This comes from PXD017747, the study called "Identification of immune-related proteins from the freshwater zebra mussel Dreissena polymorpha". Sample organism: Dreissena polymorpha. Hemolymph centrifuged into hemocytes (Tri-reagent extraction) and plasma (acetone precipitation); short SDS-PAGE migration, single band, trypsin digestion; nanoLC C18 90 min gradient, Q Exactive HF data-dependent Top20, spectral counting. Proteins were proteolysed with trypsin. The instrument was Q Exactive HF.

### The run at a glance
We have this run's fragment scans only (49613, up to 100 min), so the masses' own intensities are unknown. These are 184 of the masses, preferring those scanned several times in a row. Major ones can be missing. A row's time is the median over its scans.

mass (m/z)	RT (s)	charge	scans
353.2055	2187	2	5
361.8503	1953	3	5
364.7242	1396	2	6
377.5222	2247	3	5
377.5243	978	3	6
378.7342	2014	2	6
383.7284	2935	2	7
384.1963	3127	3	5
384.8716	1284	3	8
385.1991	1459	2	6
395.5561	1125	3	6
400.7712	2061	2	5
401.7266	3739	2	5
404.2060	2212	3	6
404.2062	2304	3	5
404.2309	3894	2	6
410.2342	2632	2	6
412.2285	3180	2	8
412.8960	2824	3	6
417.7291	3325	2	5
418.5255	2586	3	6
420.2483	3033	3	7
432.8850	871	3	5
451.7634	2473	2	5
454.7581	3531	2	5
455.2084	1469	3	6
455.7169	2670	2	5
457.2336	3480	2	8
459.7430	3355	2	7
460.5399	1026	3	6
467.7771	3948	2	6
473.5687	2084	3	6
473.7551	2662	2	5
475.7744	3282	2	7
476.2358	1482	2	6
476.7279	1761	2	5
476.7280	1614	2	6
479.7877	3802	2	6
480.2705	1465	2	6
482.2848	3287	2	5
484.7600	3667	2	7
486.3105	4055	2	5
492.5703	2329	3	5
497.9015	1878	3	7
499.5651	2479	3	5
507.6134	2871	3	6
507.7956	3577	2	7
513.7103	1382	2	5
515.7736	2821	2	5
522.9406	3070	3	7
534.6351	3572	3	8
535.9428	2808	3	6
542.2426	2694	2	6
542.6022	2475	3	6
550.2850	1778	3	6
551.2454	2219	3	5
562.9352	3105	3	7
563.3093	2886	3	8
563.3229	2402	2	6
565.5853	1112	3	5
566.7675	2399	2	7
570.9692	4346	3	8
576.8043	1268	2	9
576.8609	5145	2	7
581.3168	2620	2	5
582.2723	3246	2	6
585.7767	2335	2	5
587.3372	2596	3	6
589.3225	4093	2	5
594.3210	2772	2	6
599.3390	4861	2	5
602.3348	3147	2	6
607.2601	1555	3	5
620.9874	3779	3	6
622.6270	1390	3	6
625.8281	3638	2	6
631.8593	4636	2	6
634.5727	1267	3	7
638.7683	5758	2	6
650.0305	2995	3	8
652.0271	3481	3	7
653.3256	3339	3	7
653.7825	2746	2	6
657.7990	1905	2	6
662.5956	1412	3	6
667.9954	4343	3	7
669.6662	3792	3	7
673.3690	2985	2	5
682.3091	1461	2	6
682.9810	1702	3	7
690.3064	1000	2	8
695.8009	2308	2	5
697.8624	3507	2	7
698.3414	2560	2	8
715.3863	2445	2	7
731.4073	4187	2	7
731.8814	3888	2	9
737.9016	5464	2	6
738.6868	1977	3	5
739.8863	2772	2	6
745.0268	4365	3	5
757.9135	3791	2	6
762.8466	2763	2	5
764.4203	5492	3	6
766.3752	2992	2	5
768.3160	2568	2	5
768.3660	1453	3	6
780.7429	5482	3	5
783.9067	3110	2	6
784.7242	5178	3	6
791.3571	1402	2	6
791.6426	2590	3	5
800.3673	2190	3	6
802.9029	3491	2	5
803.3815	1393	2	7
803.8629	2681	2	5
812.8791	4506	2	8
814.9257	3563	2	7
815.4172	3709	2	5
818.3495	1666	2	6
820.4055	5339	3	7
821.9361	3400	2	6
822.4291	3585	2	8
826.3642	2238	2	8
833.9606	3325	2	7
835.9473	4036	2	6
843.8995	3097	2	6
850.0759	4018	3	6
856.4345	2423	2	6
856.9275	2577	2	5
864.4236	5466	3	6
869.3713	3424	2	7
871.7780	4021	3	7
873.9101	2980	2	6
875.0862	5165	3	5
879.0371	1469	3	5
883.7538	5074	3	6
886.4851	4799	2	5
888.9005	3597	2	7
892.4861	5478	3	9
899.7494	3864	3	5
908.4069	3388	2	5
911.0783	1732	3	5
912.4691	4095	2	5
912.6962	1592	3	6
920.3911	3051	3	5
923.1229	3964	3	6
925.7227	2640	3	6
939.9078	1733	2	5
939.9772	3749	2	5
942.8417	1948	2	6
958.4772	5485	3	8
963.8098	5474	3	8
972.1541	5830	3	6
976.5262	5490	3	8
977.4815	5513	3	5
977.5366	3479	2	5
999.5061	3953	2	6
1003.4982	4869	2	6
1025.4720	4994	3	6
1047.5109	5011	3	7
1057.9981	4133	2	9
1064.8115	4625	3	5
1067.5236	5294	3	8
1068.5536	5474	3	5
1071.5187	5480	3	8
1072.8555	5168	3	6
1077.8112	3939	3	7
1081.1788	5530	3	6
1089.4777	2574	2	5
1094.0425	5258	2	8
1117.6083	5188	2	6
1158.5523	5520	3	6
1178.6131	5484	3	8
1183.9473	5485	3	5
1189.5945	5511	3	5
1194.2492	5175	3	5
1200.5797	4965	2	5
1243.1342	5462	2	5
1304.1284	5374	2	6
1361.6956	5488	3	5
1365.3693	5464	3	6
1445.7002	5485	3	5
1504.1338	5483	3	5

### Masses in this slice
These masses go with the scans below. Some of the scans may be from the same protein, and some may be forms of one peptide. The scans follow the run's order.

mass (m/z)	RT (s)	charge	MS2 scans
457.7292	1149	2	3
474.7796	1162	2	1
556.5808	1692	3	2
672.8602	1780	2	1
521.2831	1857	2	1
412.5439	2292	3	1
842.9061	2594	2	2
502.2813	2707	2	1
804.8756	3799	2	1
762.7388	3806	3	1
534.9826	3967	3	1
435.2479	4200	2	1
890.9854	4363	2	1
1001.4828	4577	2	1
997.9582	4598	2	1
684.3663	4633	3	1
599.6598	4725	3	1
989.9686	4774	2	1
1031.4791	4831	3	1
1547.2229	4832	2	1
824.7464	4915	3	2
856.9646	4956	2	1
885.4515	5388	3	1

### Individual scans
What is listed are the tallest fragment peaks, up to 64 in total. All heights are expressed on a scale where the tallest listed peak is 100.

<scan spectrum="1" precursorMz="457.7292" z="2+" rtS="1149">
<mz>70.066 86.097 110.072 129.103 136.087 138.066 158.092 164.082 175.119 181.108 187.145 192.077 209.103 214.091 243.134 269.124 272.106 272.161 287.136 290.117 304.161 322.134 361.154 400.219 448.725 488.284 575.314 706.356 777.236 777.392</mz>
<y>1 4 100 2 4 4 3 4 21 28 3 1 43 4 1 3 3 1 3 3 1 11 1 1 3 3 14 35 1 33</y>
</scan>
ID: HC(+57.02)SLIER [95%]
Interpreted peaks:
  175.12 y1 +R
  304.16 y2 +E
  777.39 y6
  158.09 y1-17
  287.14 y2-17
  400.22 y3-17
  448.73 p-18(2+)
  243.13 IE internal
  361.15 C(+57.02)SL internal
  86.10 L/I immonium
  110.07 H immonium

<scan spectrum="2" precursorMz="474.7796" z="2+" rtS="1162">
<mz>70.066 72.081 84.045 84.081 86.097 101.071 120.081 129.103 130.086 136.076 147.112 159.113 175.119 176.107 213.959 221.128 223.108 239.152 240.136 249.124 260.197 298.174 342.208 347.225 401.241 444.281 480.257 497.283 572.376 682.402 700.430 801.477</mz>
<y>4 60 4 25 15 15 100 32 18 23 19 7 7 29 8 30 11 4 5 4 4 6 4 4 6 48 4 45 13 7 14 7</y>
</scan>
ID: FTQKPSLK [99%]
Interpreted peaks:
  147.11 y1 +K
  260.20 y2 +L
  347.23 y3 +S
  444.28 y4 +P
  572.38 y5 +K
  700.43 y6 +Q
  801.48 y7 +T
  401.24 y7(2+)
  249.12 b2 +FT
  129.10 y1-18
  130.09 y1-17
  342.21 y6-17(2+)
  221.13 a2
  298.17 PSL internal
  70.07 P immonium
  84.05 Q-17 immonium
  84.08 K-17 immonium
  86.10 L/I immonium
  101.07 Q immonium
  120.08 F immonium

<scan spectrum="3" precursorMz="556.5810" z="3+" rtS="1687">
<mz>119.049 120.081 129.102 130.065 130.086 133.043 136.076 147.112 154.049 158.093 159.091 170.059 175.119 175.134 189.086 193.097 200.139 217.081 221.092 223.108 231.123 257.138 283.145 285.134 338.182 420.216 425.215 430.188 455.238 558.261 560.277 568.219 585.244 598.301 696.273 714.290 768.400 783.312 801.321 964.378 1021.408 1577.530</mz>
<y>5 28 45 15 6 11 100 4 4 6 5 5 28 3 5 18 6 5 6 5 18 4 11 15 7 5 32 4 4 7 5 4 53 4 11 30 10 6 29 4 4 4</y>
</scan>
ID: AKHFYGYSEC(+57.02)SYR [95%]
Interpreted peaks:
  175.12 y1 +R
  338.18 y2 +Y
  425.22 y3 +S
  585.24 y4 +C(+57.02)
  714.29 y5 +E
  801.32 y6 +S
  964.38 y7 +Y
  1021.41 y8 +G
  200.14 b2 +AK
  158.09 y1-17
  568.22 y4-17
  696.27 y5-18
  783.31 y6-18
  189.09 SE-28 internal
  193.10 YG-28 internal
  217.08 SE internal
  221.09 YG internal
  257.14 HF-28 internal
  285.13 HF internal
  120.08 F immonium
  133.04 C(cam) immonium
  136.08 Y immonium

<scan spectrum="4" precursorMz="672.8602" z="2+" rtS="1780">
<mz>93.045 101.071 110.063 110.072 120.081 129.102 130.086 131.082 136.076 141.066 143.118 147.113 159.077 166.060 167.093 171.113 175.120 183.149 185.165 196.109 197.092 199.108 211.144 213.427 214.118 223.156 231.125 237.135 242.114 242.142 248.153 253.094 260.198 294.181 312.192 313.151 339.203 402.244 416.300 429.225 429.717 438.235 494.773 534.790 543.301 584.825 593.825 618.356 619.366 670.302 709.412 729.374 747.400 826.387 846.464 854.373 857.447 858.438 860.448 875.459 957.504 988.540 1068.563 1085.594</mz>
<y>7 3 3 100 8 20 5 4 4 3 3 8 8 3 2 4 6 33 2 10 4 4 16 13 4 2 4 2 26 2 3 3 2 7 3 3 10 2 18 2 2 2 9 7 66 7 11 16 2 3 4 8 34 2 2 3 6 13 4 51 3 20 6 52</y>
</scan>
ID: GTTPLQESDRIK [99%]
Interpreted peaks:
  147.11 y1 +K
  260.20 y2 +I
  416.30 y3 +R
  618.36 y5 +SD
  747.40 y6 +E
  875.46 y7 +Q
  438.24 y7(2+)
  988.54 y8 +L
  494.77 y8(2+)
  1085.59 y9 +P
  543.30 y9(2+)
  593.83 y10(2+) +T
  159.08 b2 +GT
  129.10 y1-18
  130.09 y1-17
  857.45 y7-18
  858.44 y7-17
  429.23 y7-18(2+)
  429.72 y7-17(2+)
  1068.56 y9-17
  534.79 y9-17(2+)
  584.83 y10-18(2+)
  141.07 b2-18
  242.11 b3-18
  131.08 a2
  171.11 TP-28 internal
  183.15 PL-28 internal
  199.11 TP internal
  211.14 PL internal
  294.18 TPL-18 internal
  312.19 TPL internal
  339.20 PLQ internal
  670.30 PLQESD internal
  101.07 Q immonium

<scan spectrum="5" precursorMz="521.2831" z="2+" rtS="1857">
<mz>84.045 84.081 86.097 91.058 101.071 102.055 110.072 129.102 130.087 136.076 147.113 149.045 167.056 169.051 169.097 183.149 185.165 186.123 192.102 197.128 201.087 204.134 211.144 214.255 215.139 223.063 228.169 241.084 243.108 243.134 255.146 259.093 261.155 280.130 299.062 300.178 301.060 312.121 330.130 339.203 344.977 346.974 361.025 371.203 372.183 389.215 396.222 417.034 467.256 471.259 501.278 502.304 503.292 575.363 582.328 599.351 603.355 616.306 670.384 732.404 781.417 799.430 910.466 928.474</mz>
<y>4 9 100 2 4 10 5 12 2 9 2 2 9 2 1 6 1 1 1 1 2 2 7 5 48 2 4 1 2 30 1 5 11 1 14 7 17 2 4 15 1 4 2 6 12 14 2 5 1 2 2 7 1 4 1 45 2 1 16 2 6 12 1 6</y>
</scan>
ID: IEEAPLQGGK [99%]
Interpreted peaks:
  147.11 y1 +K
  204.13 y2 +G
  261.16 y3 +G
  389.22 y4 +Q
  502.30 y5 +L
  599.35 y6 +P
  300.18 y6(2+)
  670.38 y7 +A
  799.43 y8 +E
  928.47 y9 +E
  243.13 b2 +IE
  372.18 b3 +E
  781.42 b7
  129.10 y1-18
  130.09 y1-17
  186.12 y2-18
  371.20 y4-18
  582.33 y6-17
  910.47 y9-18
  215.14 a2
  169.10 AP internal
  183.15 PL-28 internal
  201.09 EA internal
  211.14 PL internal
  241.08 EE-18 internal
  243.11 QGG internal
  259.09 EE internal
  312.12 EEA-18 internal
  330.13 EEA internal
  339.20 PLQ internal
  396.22 PLQG internal
  84.05 E-18 immonium
  84.08 K-17 immonium
  86.10 L/I immonium
  101.07 Q immonium
  102.06 E immonium

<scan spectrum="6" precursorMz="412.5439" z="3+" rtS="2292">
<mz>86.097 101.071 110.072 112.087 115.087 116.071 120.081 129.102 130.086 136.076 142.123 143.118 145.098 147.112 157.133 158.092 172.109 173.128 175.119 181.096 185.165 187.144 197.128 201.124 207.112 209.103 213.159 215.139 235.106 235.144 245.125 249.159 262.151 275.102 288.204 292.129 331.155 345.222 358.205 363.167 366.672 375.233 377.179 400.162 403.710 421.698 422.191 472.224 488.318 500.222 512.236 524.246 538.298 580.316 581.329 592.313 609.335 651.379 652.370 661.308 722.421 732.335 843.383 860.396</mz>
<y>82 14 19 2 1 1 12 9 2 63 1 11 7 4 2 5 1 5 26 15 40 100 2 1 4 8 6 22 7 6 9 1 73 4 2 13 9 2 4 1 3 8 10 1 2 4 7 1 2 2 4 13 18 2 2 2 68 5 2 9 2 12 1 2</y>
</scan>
ID: no confident match

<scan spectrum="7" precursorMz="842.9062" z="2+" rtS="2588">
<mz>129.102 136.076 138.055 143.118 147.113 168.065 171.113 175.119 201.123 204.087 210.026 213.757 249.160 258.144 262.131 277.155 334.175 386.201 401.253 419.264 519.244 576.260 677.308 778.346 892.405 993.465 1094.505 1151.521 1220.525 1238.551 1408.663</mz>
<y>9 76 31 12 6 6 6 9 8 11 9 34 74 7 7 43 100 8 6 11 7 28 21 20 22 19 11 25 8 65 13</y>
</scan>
ID: LYGISGTTNTTGDEQK [99%]
Interpreted peaks:
  147.11 y1 +K
  519.24 y4 +DEQ
  576.26 y5 +G
  677.31 y6 +T
  778.35 y7 +T
  892.41 y8 +N
  993.47 y9 +T
  1094.51 y10 +T
  1151.52 y11 +G
  1238.55 y12 +S
  1408.66 y14 +GI
  277.16 b2 +LY
  334.18 b3 +G
  129.10 y1-18
  258.14 y2-17
  386.20 y3-18
  1220.53 y12-18
  249.16 a2
  143.12 GI-28 internal
  171.11 GI internal
  201.12 IS internal
  136.08 Y immonium

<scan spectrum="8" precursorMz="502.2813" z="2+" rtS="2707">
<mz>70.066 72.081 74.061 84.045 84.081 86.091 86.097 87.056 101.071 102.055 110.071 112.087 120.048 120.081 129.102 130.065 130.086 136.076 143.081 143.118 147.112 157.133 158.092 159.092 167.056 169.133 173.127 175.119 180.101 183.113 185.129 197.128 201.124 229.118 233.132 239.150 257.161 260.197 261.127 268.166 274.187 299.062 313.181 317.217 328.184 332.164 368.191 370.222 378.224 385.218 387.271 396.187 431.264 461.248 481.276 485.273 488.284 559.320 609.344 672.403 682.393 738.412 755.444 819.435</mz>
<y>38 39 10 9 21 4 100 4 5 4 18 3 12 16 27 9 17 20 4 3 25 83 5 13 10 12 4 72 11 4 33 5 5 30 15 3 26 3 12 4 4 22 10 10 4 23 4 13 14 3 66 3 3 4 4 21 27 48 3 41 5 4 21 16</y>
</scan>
ID: ALM(+15.99)LAGNGLK [90%]
Interpreted peaks:
  147.11 y1 +K
  260.20 y2 +L
  317.22 y3 +G
  431.26 y4 +N
  488.28 y5 +G
  559.32 y6 +A
  672.40 y7 +L
  819.44 y8 +M(+15.99)
  185.13 b2 +AL
  332.16 b3 +M(+15.99)
  129.10 y1-18
  130.09 y1-17
  755.44 y8-64
  268.17 b3-64
  157.13 a2
  84.08 K-17 immonium
  86.10 L/I immonium
  87.06 N immonium

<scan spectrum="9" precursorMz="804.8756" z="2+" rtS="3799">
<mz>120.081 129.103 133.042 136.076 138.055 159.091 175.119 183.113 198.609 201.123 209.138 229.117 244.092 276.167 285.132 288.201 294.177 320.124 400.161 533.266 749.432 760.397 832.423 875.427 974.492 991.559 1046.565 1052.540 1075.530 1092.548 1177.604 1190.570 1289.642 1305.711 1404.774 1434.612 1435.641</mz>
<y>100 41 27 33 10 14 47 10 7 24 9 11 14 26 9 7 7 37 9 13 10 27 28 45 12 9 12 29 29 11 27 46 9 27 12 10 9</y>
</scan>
ID: GDFVDTVDNIQETR [99%]
Interpreted peaks:
  175.12 y1 +R
  276.17 y2 +T
  533.27 y4 +QE
  760.40 y6 +NI
  875.43 y7 +D
  974.49 y8 +V
  1075.53 y9 +T
  1190.57 y10 +D
  1289.64 y11 +V
  320.12 b3 +GDF
  1434.61 b13
  183.11 TV-18 internal
  201.12 TV internal
  120.08 F immonium

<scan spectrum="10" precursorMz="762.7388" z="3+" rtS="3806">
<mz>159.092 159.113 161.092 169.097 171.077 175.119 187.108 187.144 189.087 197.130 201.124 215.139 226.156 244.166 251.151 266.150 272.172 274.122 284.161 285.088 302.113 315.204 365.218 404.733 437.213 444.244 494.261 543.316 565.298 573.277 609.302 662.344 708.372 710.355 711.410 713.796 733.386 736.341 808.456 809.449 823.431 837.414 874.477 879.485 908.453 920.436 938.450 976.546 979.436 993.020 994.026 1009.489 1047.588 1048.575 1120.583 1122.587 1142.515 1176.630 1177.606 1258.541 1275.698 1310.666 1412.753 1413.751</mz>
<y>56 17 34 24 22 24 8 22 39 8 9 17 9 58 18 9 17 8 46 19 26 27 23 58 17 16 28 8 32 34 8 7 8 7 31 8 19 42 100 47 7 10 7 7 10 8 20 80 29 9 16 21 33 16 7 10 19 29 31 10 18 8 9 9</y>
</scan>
ID: STLTSDGVLHVEAPAPPAVEAPK [99%]
Interpreted peaks:
  244.17 y2 +PK
  315.20 y3 +A
  444.24 y4 +E
  543.32 y5 +V
  711.41 y7 +PA
  808.46 y8 +P
  404.73 y8(2+)
  879.49 y9 +A
  976.55 y10 +P
  1047.59 y11 +A
  1176.63 y12 +E
  1275.70 y13 +V
  1412.75 y14 +H
  993.02 y20(2+)
  189.09 b2 +ST
  1310.67 b13
  226.16 y2-18
  171.08 b2-18
  284.16 b3-18
  161.09 a2
  169.10 AP internal
  187.14 TL-28 internal
  197.13 TL-18 internal
  215.14 TL internal
  251.15 LH internal
  266.15 PAP internal
  365.22 PPAV internal
  437.21 HVEA internal
  494.26 PPAVE internal
  565.30 PPAVEA internal
  1413.75 y14 M+1

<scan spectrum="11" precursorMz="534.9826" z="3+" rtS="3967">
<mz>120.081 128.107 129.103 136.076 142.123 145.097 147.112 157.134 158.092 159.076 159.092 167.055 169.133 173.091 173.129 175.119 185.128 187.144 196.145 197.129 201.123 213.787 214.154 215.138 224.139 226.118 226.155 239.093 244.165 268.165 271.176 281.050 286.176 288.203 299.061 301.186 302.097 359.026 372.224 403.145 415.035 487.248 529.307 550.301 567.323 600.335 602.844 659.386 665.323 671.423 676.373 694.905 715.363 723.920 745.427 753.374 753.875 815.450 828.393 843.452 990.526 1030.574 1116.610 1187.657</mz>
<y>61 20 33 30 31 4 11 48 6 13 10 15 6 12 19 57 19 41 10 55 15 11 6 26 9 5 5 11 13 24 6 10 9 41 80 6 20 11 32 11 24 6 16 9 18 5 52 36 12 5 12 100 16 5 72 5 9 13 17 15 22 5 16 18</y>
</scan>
ID: ITAIASTIRFPGSLR [99%]
Interpreted peaks:
  175.12 y1 +R
  288.20 y2 +L
  529.31 y5 +PGS
  676.37 y6 +F
  567.32 y10(2+)
  602.84 y11(2+) +A
  659.39 y12(2+) +I
  694.91 y13(2+) +A
  745.43 y14(2+) +T
  215.14 b2 +IT
  286.18 b3 +A
  158.09 y1-17
  271.18 y2-17
  815.45 y7-17
  1116.61 y10-17
  1187.66 y11-17
  197.13 b2-18
  268.17 b3-18
  187.14 a2
  145.10 TA-28 internal
  157.13 AI-28 internal
  159.08 AS internal
  173.09 TA internal
  173.13 SL-28 internal
  185.13 AI internal
  201.12 SL internal
  120.08 F immonium

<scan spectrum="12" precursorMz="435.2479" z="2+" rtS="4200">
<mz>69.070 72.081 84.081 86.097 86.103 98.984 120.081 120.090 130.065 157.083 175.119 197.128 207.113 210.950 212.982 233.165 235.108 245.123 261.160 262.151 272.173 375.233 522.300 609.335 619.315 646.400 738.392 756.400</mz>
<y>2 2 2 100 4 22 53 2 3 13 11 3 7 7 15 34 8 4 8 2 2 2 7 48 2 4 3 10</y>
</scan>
ID: IFSFLSR [98%]
Interpreted peaks:
  175.12 y1 +R
  262.15 y2 +S
  375.23 y3 +L
  522.30 y4 +F
  609.34 y5 +S
  756.40 y6 +F
  261.16 b2 +IF
  245.12 y2-17
  738.39 y6-18
  233.17 a2
  207.11 FS-28 internal
  235.11 FS internal
  86.10 L/I immonium
  120.08 F immonium

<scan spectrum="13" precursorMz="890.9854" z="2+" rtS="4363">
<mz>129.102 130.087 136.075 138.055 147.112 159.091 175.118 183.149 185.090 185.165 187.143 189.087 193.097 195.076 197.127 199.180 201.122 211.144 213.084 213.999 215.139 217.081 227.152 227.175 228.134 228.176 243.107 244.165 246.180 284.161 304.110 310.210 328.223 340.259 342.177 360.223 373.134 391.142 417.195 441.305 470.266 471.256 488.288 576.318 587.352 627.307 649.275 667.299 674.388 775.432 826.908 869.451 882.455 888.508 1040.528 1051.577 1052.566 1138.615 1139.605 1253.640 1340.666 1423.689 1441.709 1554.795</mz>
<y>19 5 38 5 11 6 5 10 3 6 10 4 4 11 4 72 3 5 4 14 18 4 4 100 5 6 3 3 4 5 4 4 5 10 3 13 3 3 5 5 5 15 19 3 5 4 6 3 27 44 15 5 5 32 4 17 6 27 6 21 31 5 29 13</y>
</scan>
ID: ILLTSDSYLTSVQNVK [99%]
Interpreted peaks:
  147.11 y1 +K
  246.18 y2 +V
  360.22 y3 +N
  488.29 y4 +Q
  587.35 y5 +V
  674.39 y6 +S
  775.43 y7 +T
  888.51 y8 +L
  1051.58 y9 +Y
  1138.62 y10 +S
  1253.64 y11 +D
  1340.67 y12 +S
  1441.71 y13 +T
  1554.80 y14 +L
  227.18 b2 +IL
  340.26 b3 +L
  441.31 b4 +T
  129.10 y1-18
  130.09 y1-17
  471.26 y4-17
  1423.69 y13-18
  199.18 a2
  187.14 LT-28 internal
  189.09 TS internal
  197.13 LT-18 internal
  215.14 LT internal
  228.13 VQ internal
  243.11 QN internal
  310.21 LLT-18 internal
  328.22 LLT internal
  342.18 VQN internal
  391.14 TSDS internal
  417.20 LTSD internal
  136.08 Y immonium

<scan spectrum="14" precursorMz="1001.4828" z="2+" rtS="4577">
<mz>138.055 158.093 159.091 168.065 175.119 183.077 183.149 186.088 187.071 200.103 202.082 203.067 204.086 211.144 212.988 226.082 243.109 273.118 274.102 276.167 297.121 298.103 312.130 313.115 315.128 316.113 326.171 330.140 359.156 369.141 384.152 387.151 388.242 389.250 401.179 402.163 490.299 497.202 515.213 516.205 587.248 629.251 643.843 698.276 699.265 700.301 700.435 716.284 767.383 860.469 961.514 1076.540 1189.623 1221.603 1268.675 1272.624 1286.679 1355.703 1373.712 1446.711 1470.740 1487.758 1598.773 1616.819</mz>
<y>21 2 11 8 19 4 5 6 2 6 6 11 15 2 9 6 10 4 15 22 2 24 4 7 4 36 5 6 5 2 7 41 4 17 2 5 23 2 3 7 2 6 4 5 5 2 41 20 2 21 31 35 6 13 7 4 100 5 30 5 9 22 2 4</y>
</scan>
ID: (+42.01)-ASDAQNSPIDTC(+57.02)PITLTR [99%]
Interpreted peaks:
  175.12 y1 +R
  276.17 y2 +T
  389.25 y3 +L
  490.30 y4 +T
  700.44 y6 +PI
  860.47 y7 +C(+57.02)
  961.51 y8 +T
  1076.54 y9 +D
  1189.62 y10 +I
  1286.68 y11 +P
  643.84 y11(2+)
  1373.71 y12 +S
  1487.76 y13 +N
  316.11 b3 +(+42.01)-ASD
  387.15 b4 +A
  515.21 b5 +Q
  629.25 b6 +N
  716.28 b7 +S
  158.09 y1-17
  1268.68 y11-18
  1355.70 y12-18
  1598.77 y14-17
  183.08 b2-18
  298.10 b3-18
  369.14 b4-18
  497.20 b5-18
  698.28 b7-18
  699.27 b7-17
  359.16 a4
  183.15 PI-28 internal
  187.07 DA internal
  200.10 AQ internal
  202.08 NS internal
  203.07 SD internal
  211.14 PI internal
  243.11 QN internal
  274.10 SDA internal
  312.13 QNS-18 internal
  315.13 DAQ internal
  326.17 PID internal
  330.14 QNS internal
  401.18 AQNS internal
  402.16 SDAQ internal
  587.25 PIDTC(+57.02) internal

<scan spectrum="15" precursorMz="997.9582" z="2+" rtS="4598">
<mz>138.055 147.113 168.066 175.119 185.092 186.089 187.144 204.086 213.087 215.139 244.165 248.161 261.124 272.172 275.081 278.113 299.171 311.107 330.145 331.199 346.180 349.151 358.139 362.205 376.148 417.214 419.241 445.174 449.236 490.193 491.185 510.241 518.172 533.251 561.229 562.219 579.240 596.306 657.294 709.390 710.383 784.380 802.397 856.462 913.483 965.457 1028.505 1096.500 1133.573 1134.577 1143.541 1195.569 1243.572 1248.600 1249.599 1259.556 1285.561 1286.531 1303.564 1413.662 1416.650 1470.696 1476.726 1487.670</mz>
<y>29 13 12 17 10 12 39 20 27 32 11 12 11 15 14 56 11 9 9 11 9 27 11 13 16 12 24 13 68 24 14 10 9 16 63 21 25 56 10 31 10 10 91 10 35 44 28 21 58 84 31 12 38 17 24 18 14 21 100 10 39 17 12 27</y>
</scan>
ID: TIM(+15.99)YGGIFMYPATSDSPK [90%]
Interpreted peaks:
  147.11 y1 +K
  244.17 y2 +P
  331.20 y3 +S
  533.25 y5 +SD
  802.40 y8 +PAT
  965.46 y9 +Y
  1096.50 y10 +M
  1243.57 y11 +F
  1413.66 y13 +GI
  1470.70 y14 +G
  215.14 b2 +TI
  784.38 y8-18
  187.14 a2
  278.11 YGG internal

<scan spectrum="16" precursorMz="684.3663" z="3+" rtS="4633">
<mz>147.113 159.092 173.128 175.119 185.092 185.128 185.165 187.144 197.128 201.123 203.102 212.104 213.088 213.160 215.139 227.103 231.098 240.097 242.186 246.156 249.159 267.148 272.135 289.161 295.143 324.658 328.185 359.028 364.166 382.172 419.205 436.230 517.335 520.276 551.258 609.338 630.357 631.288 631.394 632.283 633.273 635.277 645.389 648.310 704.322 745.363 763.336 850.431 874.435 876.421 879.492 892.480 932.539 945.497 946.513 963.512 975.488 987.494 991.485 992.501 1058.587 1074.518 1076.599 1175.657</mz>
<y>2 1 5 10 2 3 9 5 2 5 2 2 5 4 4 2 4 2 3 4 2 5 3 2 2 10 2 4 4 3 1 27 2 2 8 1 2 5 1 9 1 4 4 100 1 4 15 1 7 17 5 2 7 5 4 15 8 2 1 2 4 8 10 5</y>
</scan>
ID: LKYDLTGTALVIDPDFNR [99%]
Interpreted peaks:
  175.12 y1 +R
  289.16 y2 +N
  436.23 y3 +F
  551.26 y4 +D
  648.31 y5 +P
  324.66 y5(2+)
  763.34 y6 +D
  382.17 y6(2+)
  876.42 y7 +I
  975.49 y8 +V
  242.19 b2 +LK
  520.28 b4 +YD
  892.48 b8
  963.51 b9 +A
  1076.60 b10 +L
  1175.66 b11 +V
  272.14 y2-17
  419.21 y3-17
  631.29 y5-17
  945.50 b9-18
  1058.59 b10-18
  185.09 DP-28 internal
  185.13 AL internal
  185.17 LV-28 internal
  187.14 LT-28 internal
  197.13 LT-18 internal
  213.09 DP internal
  213.16 LV internal
  215.14 LT internal
  328.19 VID internal

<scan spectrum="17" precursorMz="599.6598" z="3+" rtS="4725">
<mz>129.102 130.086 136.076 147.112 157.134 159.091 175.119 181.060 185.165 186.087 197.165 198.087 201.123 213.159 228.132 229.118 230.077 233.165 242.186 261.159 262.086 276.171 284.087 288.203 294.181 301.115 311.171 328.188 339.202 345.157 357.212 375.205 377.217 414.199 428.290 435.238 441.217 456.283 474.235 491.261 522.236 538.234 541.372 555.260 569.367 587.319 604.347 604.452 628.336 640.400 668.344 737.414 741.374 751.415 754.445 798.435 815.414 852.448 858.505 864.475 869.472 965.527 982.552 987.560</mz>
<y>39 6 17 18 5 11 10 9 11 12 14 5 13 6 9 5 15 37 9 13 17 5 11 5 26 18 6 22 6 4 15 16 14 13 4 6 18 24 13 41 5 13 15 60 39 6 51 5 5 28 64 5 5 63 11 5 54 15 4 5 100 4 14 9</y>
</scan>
ID: KLDVLANDLFINM(+15.99)FK [99%]
Interpreted peaks:
  147.11 y1 +K
  294.18 y2 +F
  441.22 y3 +M(+15.99)
  555.26 y4 +N
  668.34 y5 +I
  815.41 y6 +F
  242.19 b2 +KL
  357.21 b3 +D
  456.28 b4 +V
  569.37 b5 +L
  640.40 b6 +A
  754.45 b7 +N
  869.47 b8 +D
  435.24 b8(2+)
  982.55 b9 +L
  129.10 y1-18
  130.09 y1-17
  276.17 y2-18
  377.22 y3-64
  491.26 y4-64
  538.23 y4-17
  604.35 y5-64
  751.42 y6-64
  339.20 b3-18
  737.41 b7-17
  852.45 b8-17
  965.53 b9-17
  428.29 a4
  541.37 a5
  185.17 VL-28 internal
  186.09 AN internal
  201.12 LD-28 internal
  213.16 VL internal
  228.13 IN internal
  229.12 LD internal
  230.08 ND internal
  233.17 LF-28 internal
  261.16 LF internal
  262.09 NM(+15.99) internal
  301.12 AND internal
  328.19 LDV internal
  375.21 FIN internal
  414.20 LAND internal
  522.24 FINM(+15.99) internal

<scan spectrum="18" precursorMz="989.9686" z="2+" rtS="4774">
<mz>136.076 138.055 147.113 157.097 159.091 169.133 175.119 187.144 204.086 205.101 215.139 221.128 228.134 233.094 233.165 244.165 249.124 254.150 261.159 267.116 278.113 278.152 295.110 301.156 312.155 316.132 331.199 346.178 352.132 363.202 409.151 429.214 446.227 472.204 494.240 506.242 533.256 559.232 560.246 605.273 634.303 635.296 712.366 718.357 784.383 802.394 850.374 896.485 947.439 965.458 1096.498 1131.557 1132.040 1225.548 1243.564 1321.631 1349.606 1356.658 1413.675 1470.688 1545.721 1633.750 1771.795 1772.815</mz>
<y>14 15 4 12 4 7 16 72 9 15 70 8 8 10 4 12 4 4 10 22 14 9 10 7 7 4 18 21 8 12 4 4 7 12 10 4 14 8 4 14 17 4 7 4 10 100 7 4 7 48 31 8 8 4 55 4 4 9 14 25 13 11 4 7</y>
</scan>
Against scan 15, this peptide measures about 15.98 Da lighter. Shared peaks include that scan's y3, y5, y8, y9, y10, y11, y13 and y14.
ID: TIMYGGIFMYPATSDSPK [99%]
Interpreted peaks:
  147.11 y1 +K
  244.17 y2 +P
  331.20 y3 +S
  446.23 y4 +D
  533.26 y5 +S
  634.30 y6 +T
  802.39 y8 +PA
  965.46 y9 +Y
  1096.50 y10 +M
  1243.56 y11 +F
  1356.66 y12 +I
  1413.68 y13 +G
  1470.69 y14 +G
  1633.75 y15 +Y
  215.14 b2 +TI
  346.18 b3 +M
  784.38 y8-18
  947.44 y9-18
  1225.55 y11-18
  605.27 b6-18
  718.36 b7-18
  187.14 a2
  228.13 GGI internal
  233.17 IF-28 internal
  261.16 IF internal
  267.12 MY-28 internal
  278.11 YGG internal
  295.11 MY internal
  352.13 MYG internal
  409.15 MYGG internal
  472.20 PATSD internal
  559.23 PATSDS internal
  136.08 Y immonium

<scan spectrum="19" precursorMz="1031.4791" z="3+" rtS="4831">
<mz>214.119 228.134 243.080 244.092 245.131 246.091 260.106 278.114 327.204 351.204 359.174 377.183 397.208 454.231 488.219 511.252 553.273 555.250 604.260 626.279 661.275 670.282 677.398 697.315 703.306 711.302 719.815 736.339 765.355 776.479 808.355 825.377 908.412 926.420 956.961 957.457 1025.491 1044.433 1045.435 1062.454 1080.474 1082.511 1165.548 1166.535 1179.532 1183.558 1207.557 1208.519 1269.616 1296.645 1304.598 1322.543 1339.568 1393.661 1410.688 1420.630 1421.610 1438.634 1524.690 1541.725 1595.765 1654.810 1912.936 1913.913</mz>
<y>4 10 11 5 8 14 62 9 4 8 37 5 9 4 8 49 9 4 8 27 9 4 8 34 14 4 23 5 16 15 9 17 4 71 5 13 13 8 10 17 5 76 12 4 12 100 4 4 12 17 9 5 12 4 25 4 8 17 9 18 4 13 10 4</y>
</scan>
ID: MQVENTSGNTYNVLMNITGVTQADGGSYK [99%]
Interpreted peaks:
  397.21 y3 +SYK
  454.23 y4 +G
  511.25 y5 +G
  626.28 y6 +D
  697.32 y7 +A
  825.38 y8 +Q
  926.42 y9 +T
  1025.49 y10 +V
  1082.51 y11 +G
  1183.56 y12 +T
  1296.65 y13 +I
  1410.69 y14 +N
  1541.73 y15 +M
  1654.81 y16 +L
  260.11 b2 +MQ
  359.17 b3 +V
  488.22 b4 +E
  703.31 b6 +NT
  1062.45 b10
  1339.57 b12 +YN
  1438.63 b13 +V
  808.36 y8-17
  908.41 y9-18
  1165.55 y12-18
  1166.54 y12-17
  1393.66 y14-17
  1524.69 y15-17
  243.08 b2-17
  1044.43 b10-18
  1045.44 b10-17
  1322.54 b12-17
  1420.63 b13-18
  1421.61 b13-17
  214.12 NV internal
  228.13 QV internal
  244.09 EN internal
  245.13 LM internal
  246.09 MN internal
  278.11 YN internal
  327.20 NVL internal
  377.18 YNV internal

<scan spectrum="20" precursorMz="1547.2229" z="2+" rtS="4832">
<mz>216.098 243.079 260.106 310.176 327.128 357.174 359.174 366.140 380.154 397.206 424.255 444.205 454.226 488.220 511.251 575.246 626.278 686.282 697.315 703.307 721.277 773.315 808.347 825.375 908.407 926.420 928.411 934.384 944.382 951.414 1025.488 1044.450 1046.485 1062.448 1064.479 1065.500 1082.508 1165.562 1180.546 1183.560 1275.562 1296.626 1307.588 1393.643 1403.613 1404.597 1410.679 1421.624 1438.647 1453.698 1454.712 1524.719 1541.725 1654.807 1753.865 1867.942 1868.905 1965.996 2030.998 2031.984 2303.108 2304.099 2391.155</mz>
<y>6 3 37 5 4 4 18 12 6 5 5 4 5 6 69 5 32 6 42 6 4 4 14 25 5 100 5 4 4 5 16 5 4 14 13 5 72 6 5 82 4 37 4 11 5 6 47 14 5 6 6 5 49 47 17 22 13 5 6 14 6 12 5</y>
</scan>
ID: MQVENTSGNTYNVLMNITGVTQADGGSYK at M+1 [98%]
Interpreted peaks:
  310.18 y2 +YK
  397.21 y3 +S
  454.23 y4 +G
  511.25 y5 +G
  626.28 y6 +D
  697.32 y7 +A
  825.38 y8 +Q
  926.42 y9 +T
  1025.49 y10 +V
  1082.51 y11 +G
  1183.56 y12 +T
  1410.68 y14 +NI
  1541.73 y15 +M
  1654.81 y16 +L
  1753.87 y17 +V
  2031.00 y19 +YN
  2303.11 y22 +GNT
  260.11 b2 +MQ
  359.17 b3 +V
  488.22 b4 +E
  703.31 b6 +NT
  1062.45 b10
  808.35 y8-17
  908.41 y9-18
  1393.64 y14-17
  243.08 b2-17
  686.28 b6-17
  773.32 b7-17
  944.38 b9-17
  1044.45 b10-18
  216.10 NT internal
  357.17 QVE internal
  444.21 VENT internal
  2031.98 y19 M+1
  2304.10 y22 M+1

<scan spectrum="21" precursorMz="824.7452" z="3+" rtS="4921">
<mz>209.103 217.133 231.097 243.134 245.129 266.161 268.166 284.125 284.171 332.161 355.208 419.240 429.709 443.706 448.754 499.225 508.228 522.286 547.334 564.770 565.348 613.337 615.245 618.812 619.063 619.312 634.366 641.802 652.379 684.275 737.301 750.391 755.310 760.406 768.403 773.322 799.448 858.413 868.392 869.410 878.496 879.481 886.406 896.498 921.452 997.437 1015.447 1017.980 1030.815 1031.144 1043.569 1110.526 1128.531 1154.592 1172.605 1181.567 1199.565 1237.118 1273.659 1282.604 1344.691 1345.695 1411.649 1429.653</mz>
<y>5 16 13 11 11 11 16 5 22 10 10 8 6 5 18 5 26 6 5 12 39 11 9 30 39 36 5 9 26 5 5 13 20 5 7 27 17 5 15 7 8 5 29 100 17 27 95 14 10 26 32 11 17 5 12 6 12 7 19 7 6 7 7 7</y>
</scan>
ID: not identified

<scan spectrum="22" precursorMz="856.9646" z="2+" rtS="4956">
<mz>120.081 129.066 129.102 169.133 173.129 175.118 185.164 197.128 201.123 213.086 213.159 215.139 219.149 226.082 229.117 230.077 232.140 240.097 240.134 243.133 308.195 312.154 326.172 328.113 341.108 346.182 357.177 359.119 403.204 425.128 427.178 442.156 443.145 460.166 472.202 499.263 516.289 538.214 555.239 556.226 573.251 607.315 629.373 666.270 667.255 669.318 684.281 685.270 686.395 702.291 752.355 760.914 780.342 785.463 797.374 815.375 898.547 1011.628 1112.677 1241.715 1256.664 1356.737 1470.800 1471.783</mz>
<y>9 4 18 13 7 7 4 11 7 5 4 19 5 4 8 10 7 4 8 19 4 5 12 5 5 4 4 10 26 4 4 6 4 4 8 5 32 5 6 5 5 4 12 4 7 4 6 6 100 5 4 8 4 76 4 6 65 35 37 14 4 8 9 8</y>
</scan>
ID: LENDETLLVGILGNGR [75%]
Interpreted peaks:
  175.12 y1 +R
  232.14 y2 +G
  346.18 y3 +N
  403.20 y4 +G
  516.29 y5 +L
  629.37 y6 +I
  686.40 y7 +G
  785.46 y8 +V
  898.55 y9 +L
  1011.63 y10 +L
  1112.68 y11 +T
  1241.72 y12 +E
  1356.74 y13 +D
  1470.80 y14 +N
  243.13 b2 +LE
  357.18 b3 +N
  472.20 b4 +D
  702.29 b6 +ET
  815.38 b7 +L
  499.26 y5-17
  684.28 b6-18
  685.27 b6-17
  797.37 b7-18
  215.14 a2
  185.16 LV-28 internal
  213.16 LV internal
  230.08 ND internal
  341.11 END-18 internal
  359.12 END internal
  460.17 NDET internal

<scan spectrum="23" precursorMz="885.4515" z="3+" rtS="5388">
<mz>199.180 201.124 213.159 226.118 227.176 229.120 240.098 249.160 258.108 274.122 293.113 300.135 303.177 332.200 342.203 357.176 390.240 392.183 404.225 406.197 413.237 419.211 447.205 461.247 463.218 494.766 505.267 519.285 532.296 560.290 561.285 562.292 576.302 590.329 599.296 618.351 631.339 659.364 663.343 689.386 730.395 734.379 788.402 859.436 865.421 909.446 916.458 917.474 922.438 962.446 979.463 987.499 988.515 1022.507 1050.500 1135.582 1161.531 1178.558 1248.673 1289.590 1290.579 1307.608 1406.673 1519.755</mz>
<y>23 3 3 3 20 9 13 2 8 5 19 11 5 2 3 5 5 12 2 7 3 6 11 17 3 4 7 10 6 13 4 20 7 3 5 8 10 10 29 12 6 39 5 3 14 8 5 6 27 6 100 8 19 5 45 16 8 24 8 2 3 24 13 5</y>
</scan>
ID: LLYEVAPMAFLVEQAGGMATTGTQR [99%]
Interpreted peaks:
  303.18 y2 +QR
  404.23 y3 +T
  461.25 y4 +G
  562.29 y5 +T
  663.34 y6 +T
  734.38 y7 +A
  865.42 y8 +M
  922.44 y9 +G
  979.46 y10 +G
  1050.50 y11 +A
  1178.56 y12 +Q
  1307.61 y13 +E
  1406.67 y14 +V
  1519.76 y15 +L
  227.18 b2 +LL
  390.24 b3 +Y
  519.29 b4 +E
  618.35 b5 +V
  689.39 b6 +A
  917.47 b8 +PM
  988.52 b9 +A
  1135.58 b10 +F
  1248.67 b11 +L
  962.45 y10-17
  1161.53 y12-17
  1289.59 y13-18
  1290.58 y13-17
  199.18 a2
  201.12 EV-28 internal
  213.16 LV internal
  229.12 EV internal
  240.10 EQ-18 internal
  258.11 EQ internal
  293.11 YE internal
  300.14 APM internal
  342.20 LVE internal
  357.18 VEQ internal
  392.18 YEV internal
  406.20 LYE internal
  447.21 PMAF internal
  463.22 YEVA internal
  505.27 LYEV internal
  560.29 PMAFL internal

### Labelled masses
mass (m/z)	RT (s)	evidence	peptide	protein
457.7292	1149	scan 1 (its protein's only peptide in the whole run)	HC(+57.02)SLIER	Peroxisomal bifunctional enzyme (A0A9D4FCQ3) (rests on one peptide)
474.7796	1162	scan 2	FTQKPSLK	Ig-like domain-containing protein (A0A9D4RSI9)
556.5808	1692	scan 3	AKHFYGYSEC(+57.02)SYR	Uncharacterized protein (A0A9D4RQR9)
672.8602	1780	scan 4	GTTPLQESDRIK	Ig-like domain-containing protein (A0A9D4RSI9)
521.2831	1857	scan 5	IEEAPLQGGK	Uncharacterized protein (A0A9D4DQT3)
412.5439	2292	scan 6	no label	-
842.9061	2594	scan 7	LYGISGTTNTTGDEQK	Fructose-1,6-bisphosphatase isozyme 2 (A0A9D4KB41)
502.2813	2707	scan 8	ALM(+15.99)LAGNGLK	Uncharacterized protein (A0A9D4RQR9)
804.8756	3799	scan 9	GDFVDTVDNIQETR	Uncharacterized protein (A0A9D4H375)
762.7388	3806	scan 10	STLTSDGVLHVEAPAPPAVEAPK	SHSP domain-containing protein (A0A9D4KV85)
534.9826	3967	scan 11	ITAIASTIRFPGSLR	Uncharacterized protein (A0A9D4RQR9)
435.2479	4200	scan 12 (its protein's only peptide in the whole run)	IFSFLSR	Nuclear migration protein nudC (A0A9D4HQI4) (rests on one peptide)
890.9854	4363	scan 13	ILLTSDSYLTSVQNVK	Uncharacterized protein (A0A9D4DGX4)
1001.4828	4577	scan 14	(+42.01)-ASDAQNSPIDTC(+57.02)PITLTR	Fructose-1,6-bisphosphatase isozyme 2 (A0A9D4KB41)
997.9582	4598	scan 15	TIM(+15.99)YGGIFMYPATSDSPK	Fructose-1,6-bisphosphatase isozyme 2 (A0A9D4KB41)
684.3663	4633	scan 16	LKYDLTGTALVIDPDFNR	Uncharacterized protein (A0A9D4DQT3)
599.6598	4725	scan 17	KLDVLANDLFINM(+15.99)FK	Fructose-1,6-bisphosphatase isozyme 2 (A0A9D4KB41)
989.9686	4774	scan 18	TIMYGGIFMYPATSDSPK	Fructose-1,6-bisphosphatase isozyme 2 (A0A9D4KB41)
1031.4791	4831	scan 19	MQVENTSGNTYNVLMNITGVTQADGGSYK	Ig-like domain-containing protein (A0A9D4RSI9)
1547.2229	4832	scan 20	MQVENTSGNTYNVLMNITGVTQADGGSYK at M+1	Ig-like domain-containing protein (A0A9D4RSI9)
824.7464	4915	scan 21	no label	-
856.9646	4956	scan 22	LENDETLLVGILGNGR (uncertain)	-
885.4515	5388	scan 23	LLYEVAPMAFLVEQAGGMATTGTQR	Fructose-1,6-bisphosphatase isozyme 2 (A0A9D4KB41)

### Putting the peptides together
- Scans 2, 4, 19 and 20: 3 peptides of Ig-like domain-containing protein (DPMN_000996, A0A9D4RSI9). These scans cover residues 11-18 and 45-85 of its 99 residues.
- Scans 3, 8 and 11: 3 peptides of Uncharacterized protein (DPMN_001921, A0A9D4RQR9). These scans cover residues 20-32 and 118-142 of its 309 residues.
- Scans 5 and 16: 2 peptides of Uncharacterized protein (DPMN_187054, A0A9D4DQT3). These scans cover residues 42-51 and 97-114 of its 135 residues.
- Scans 7, 14, 15, 17, 18 and 23: 5 peptides of Fructose-1,6-bisphosphatase isozyme 2 (DPMN_109668, A0A9D4KB41). These scans cover residues 2-19, 61-91, 259-276 and 281-305 of its 340 residues.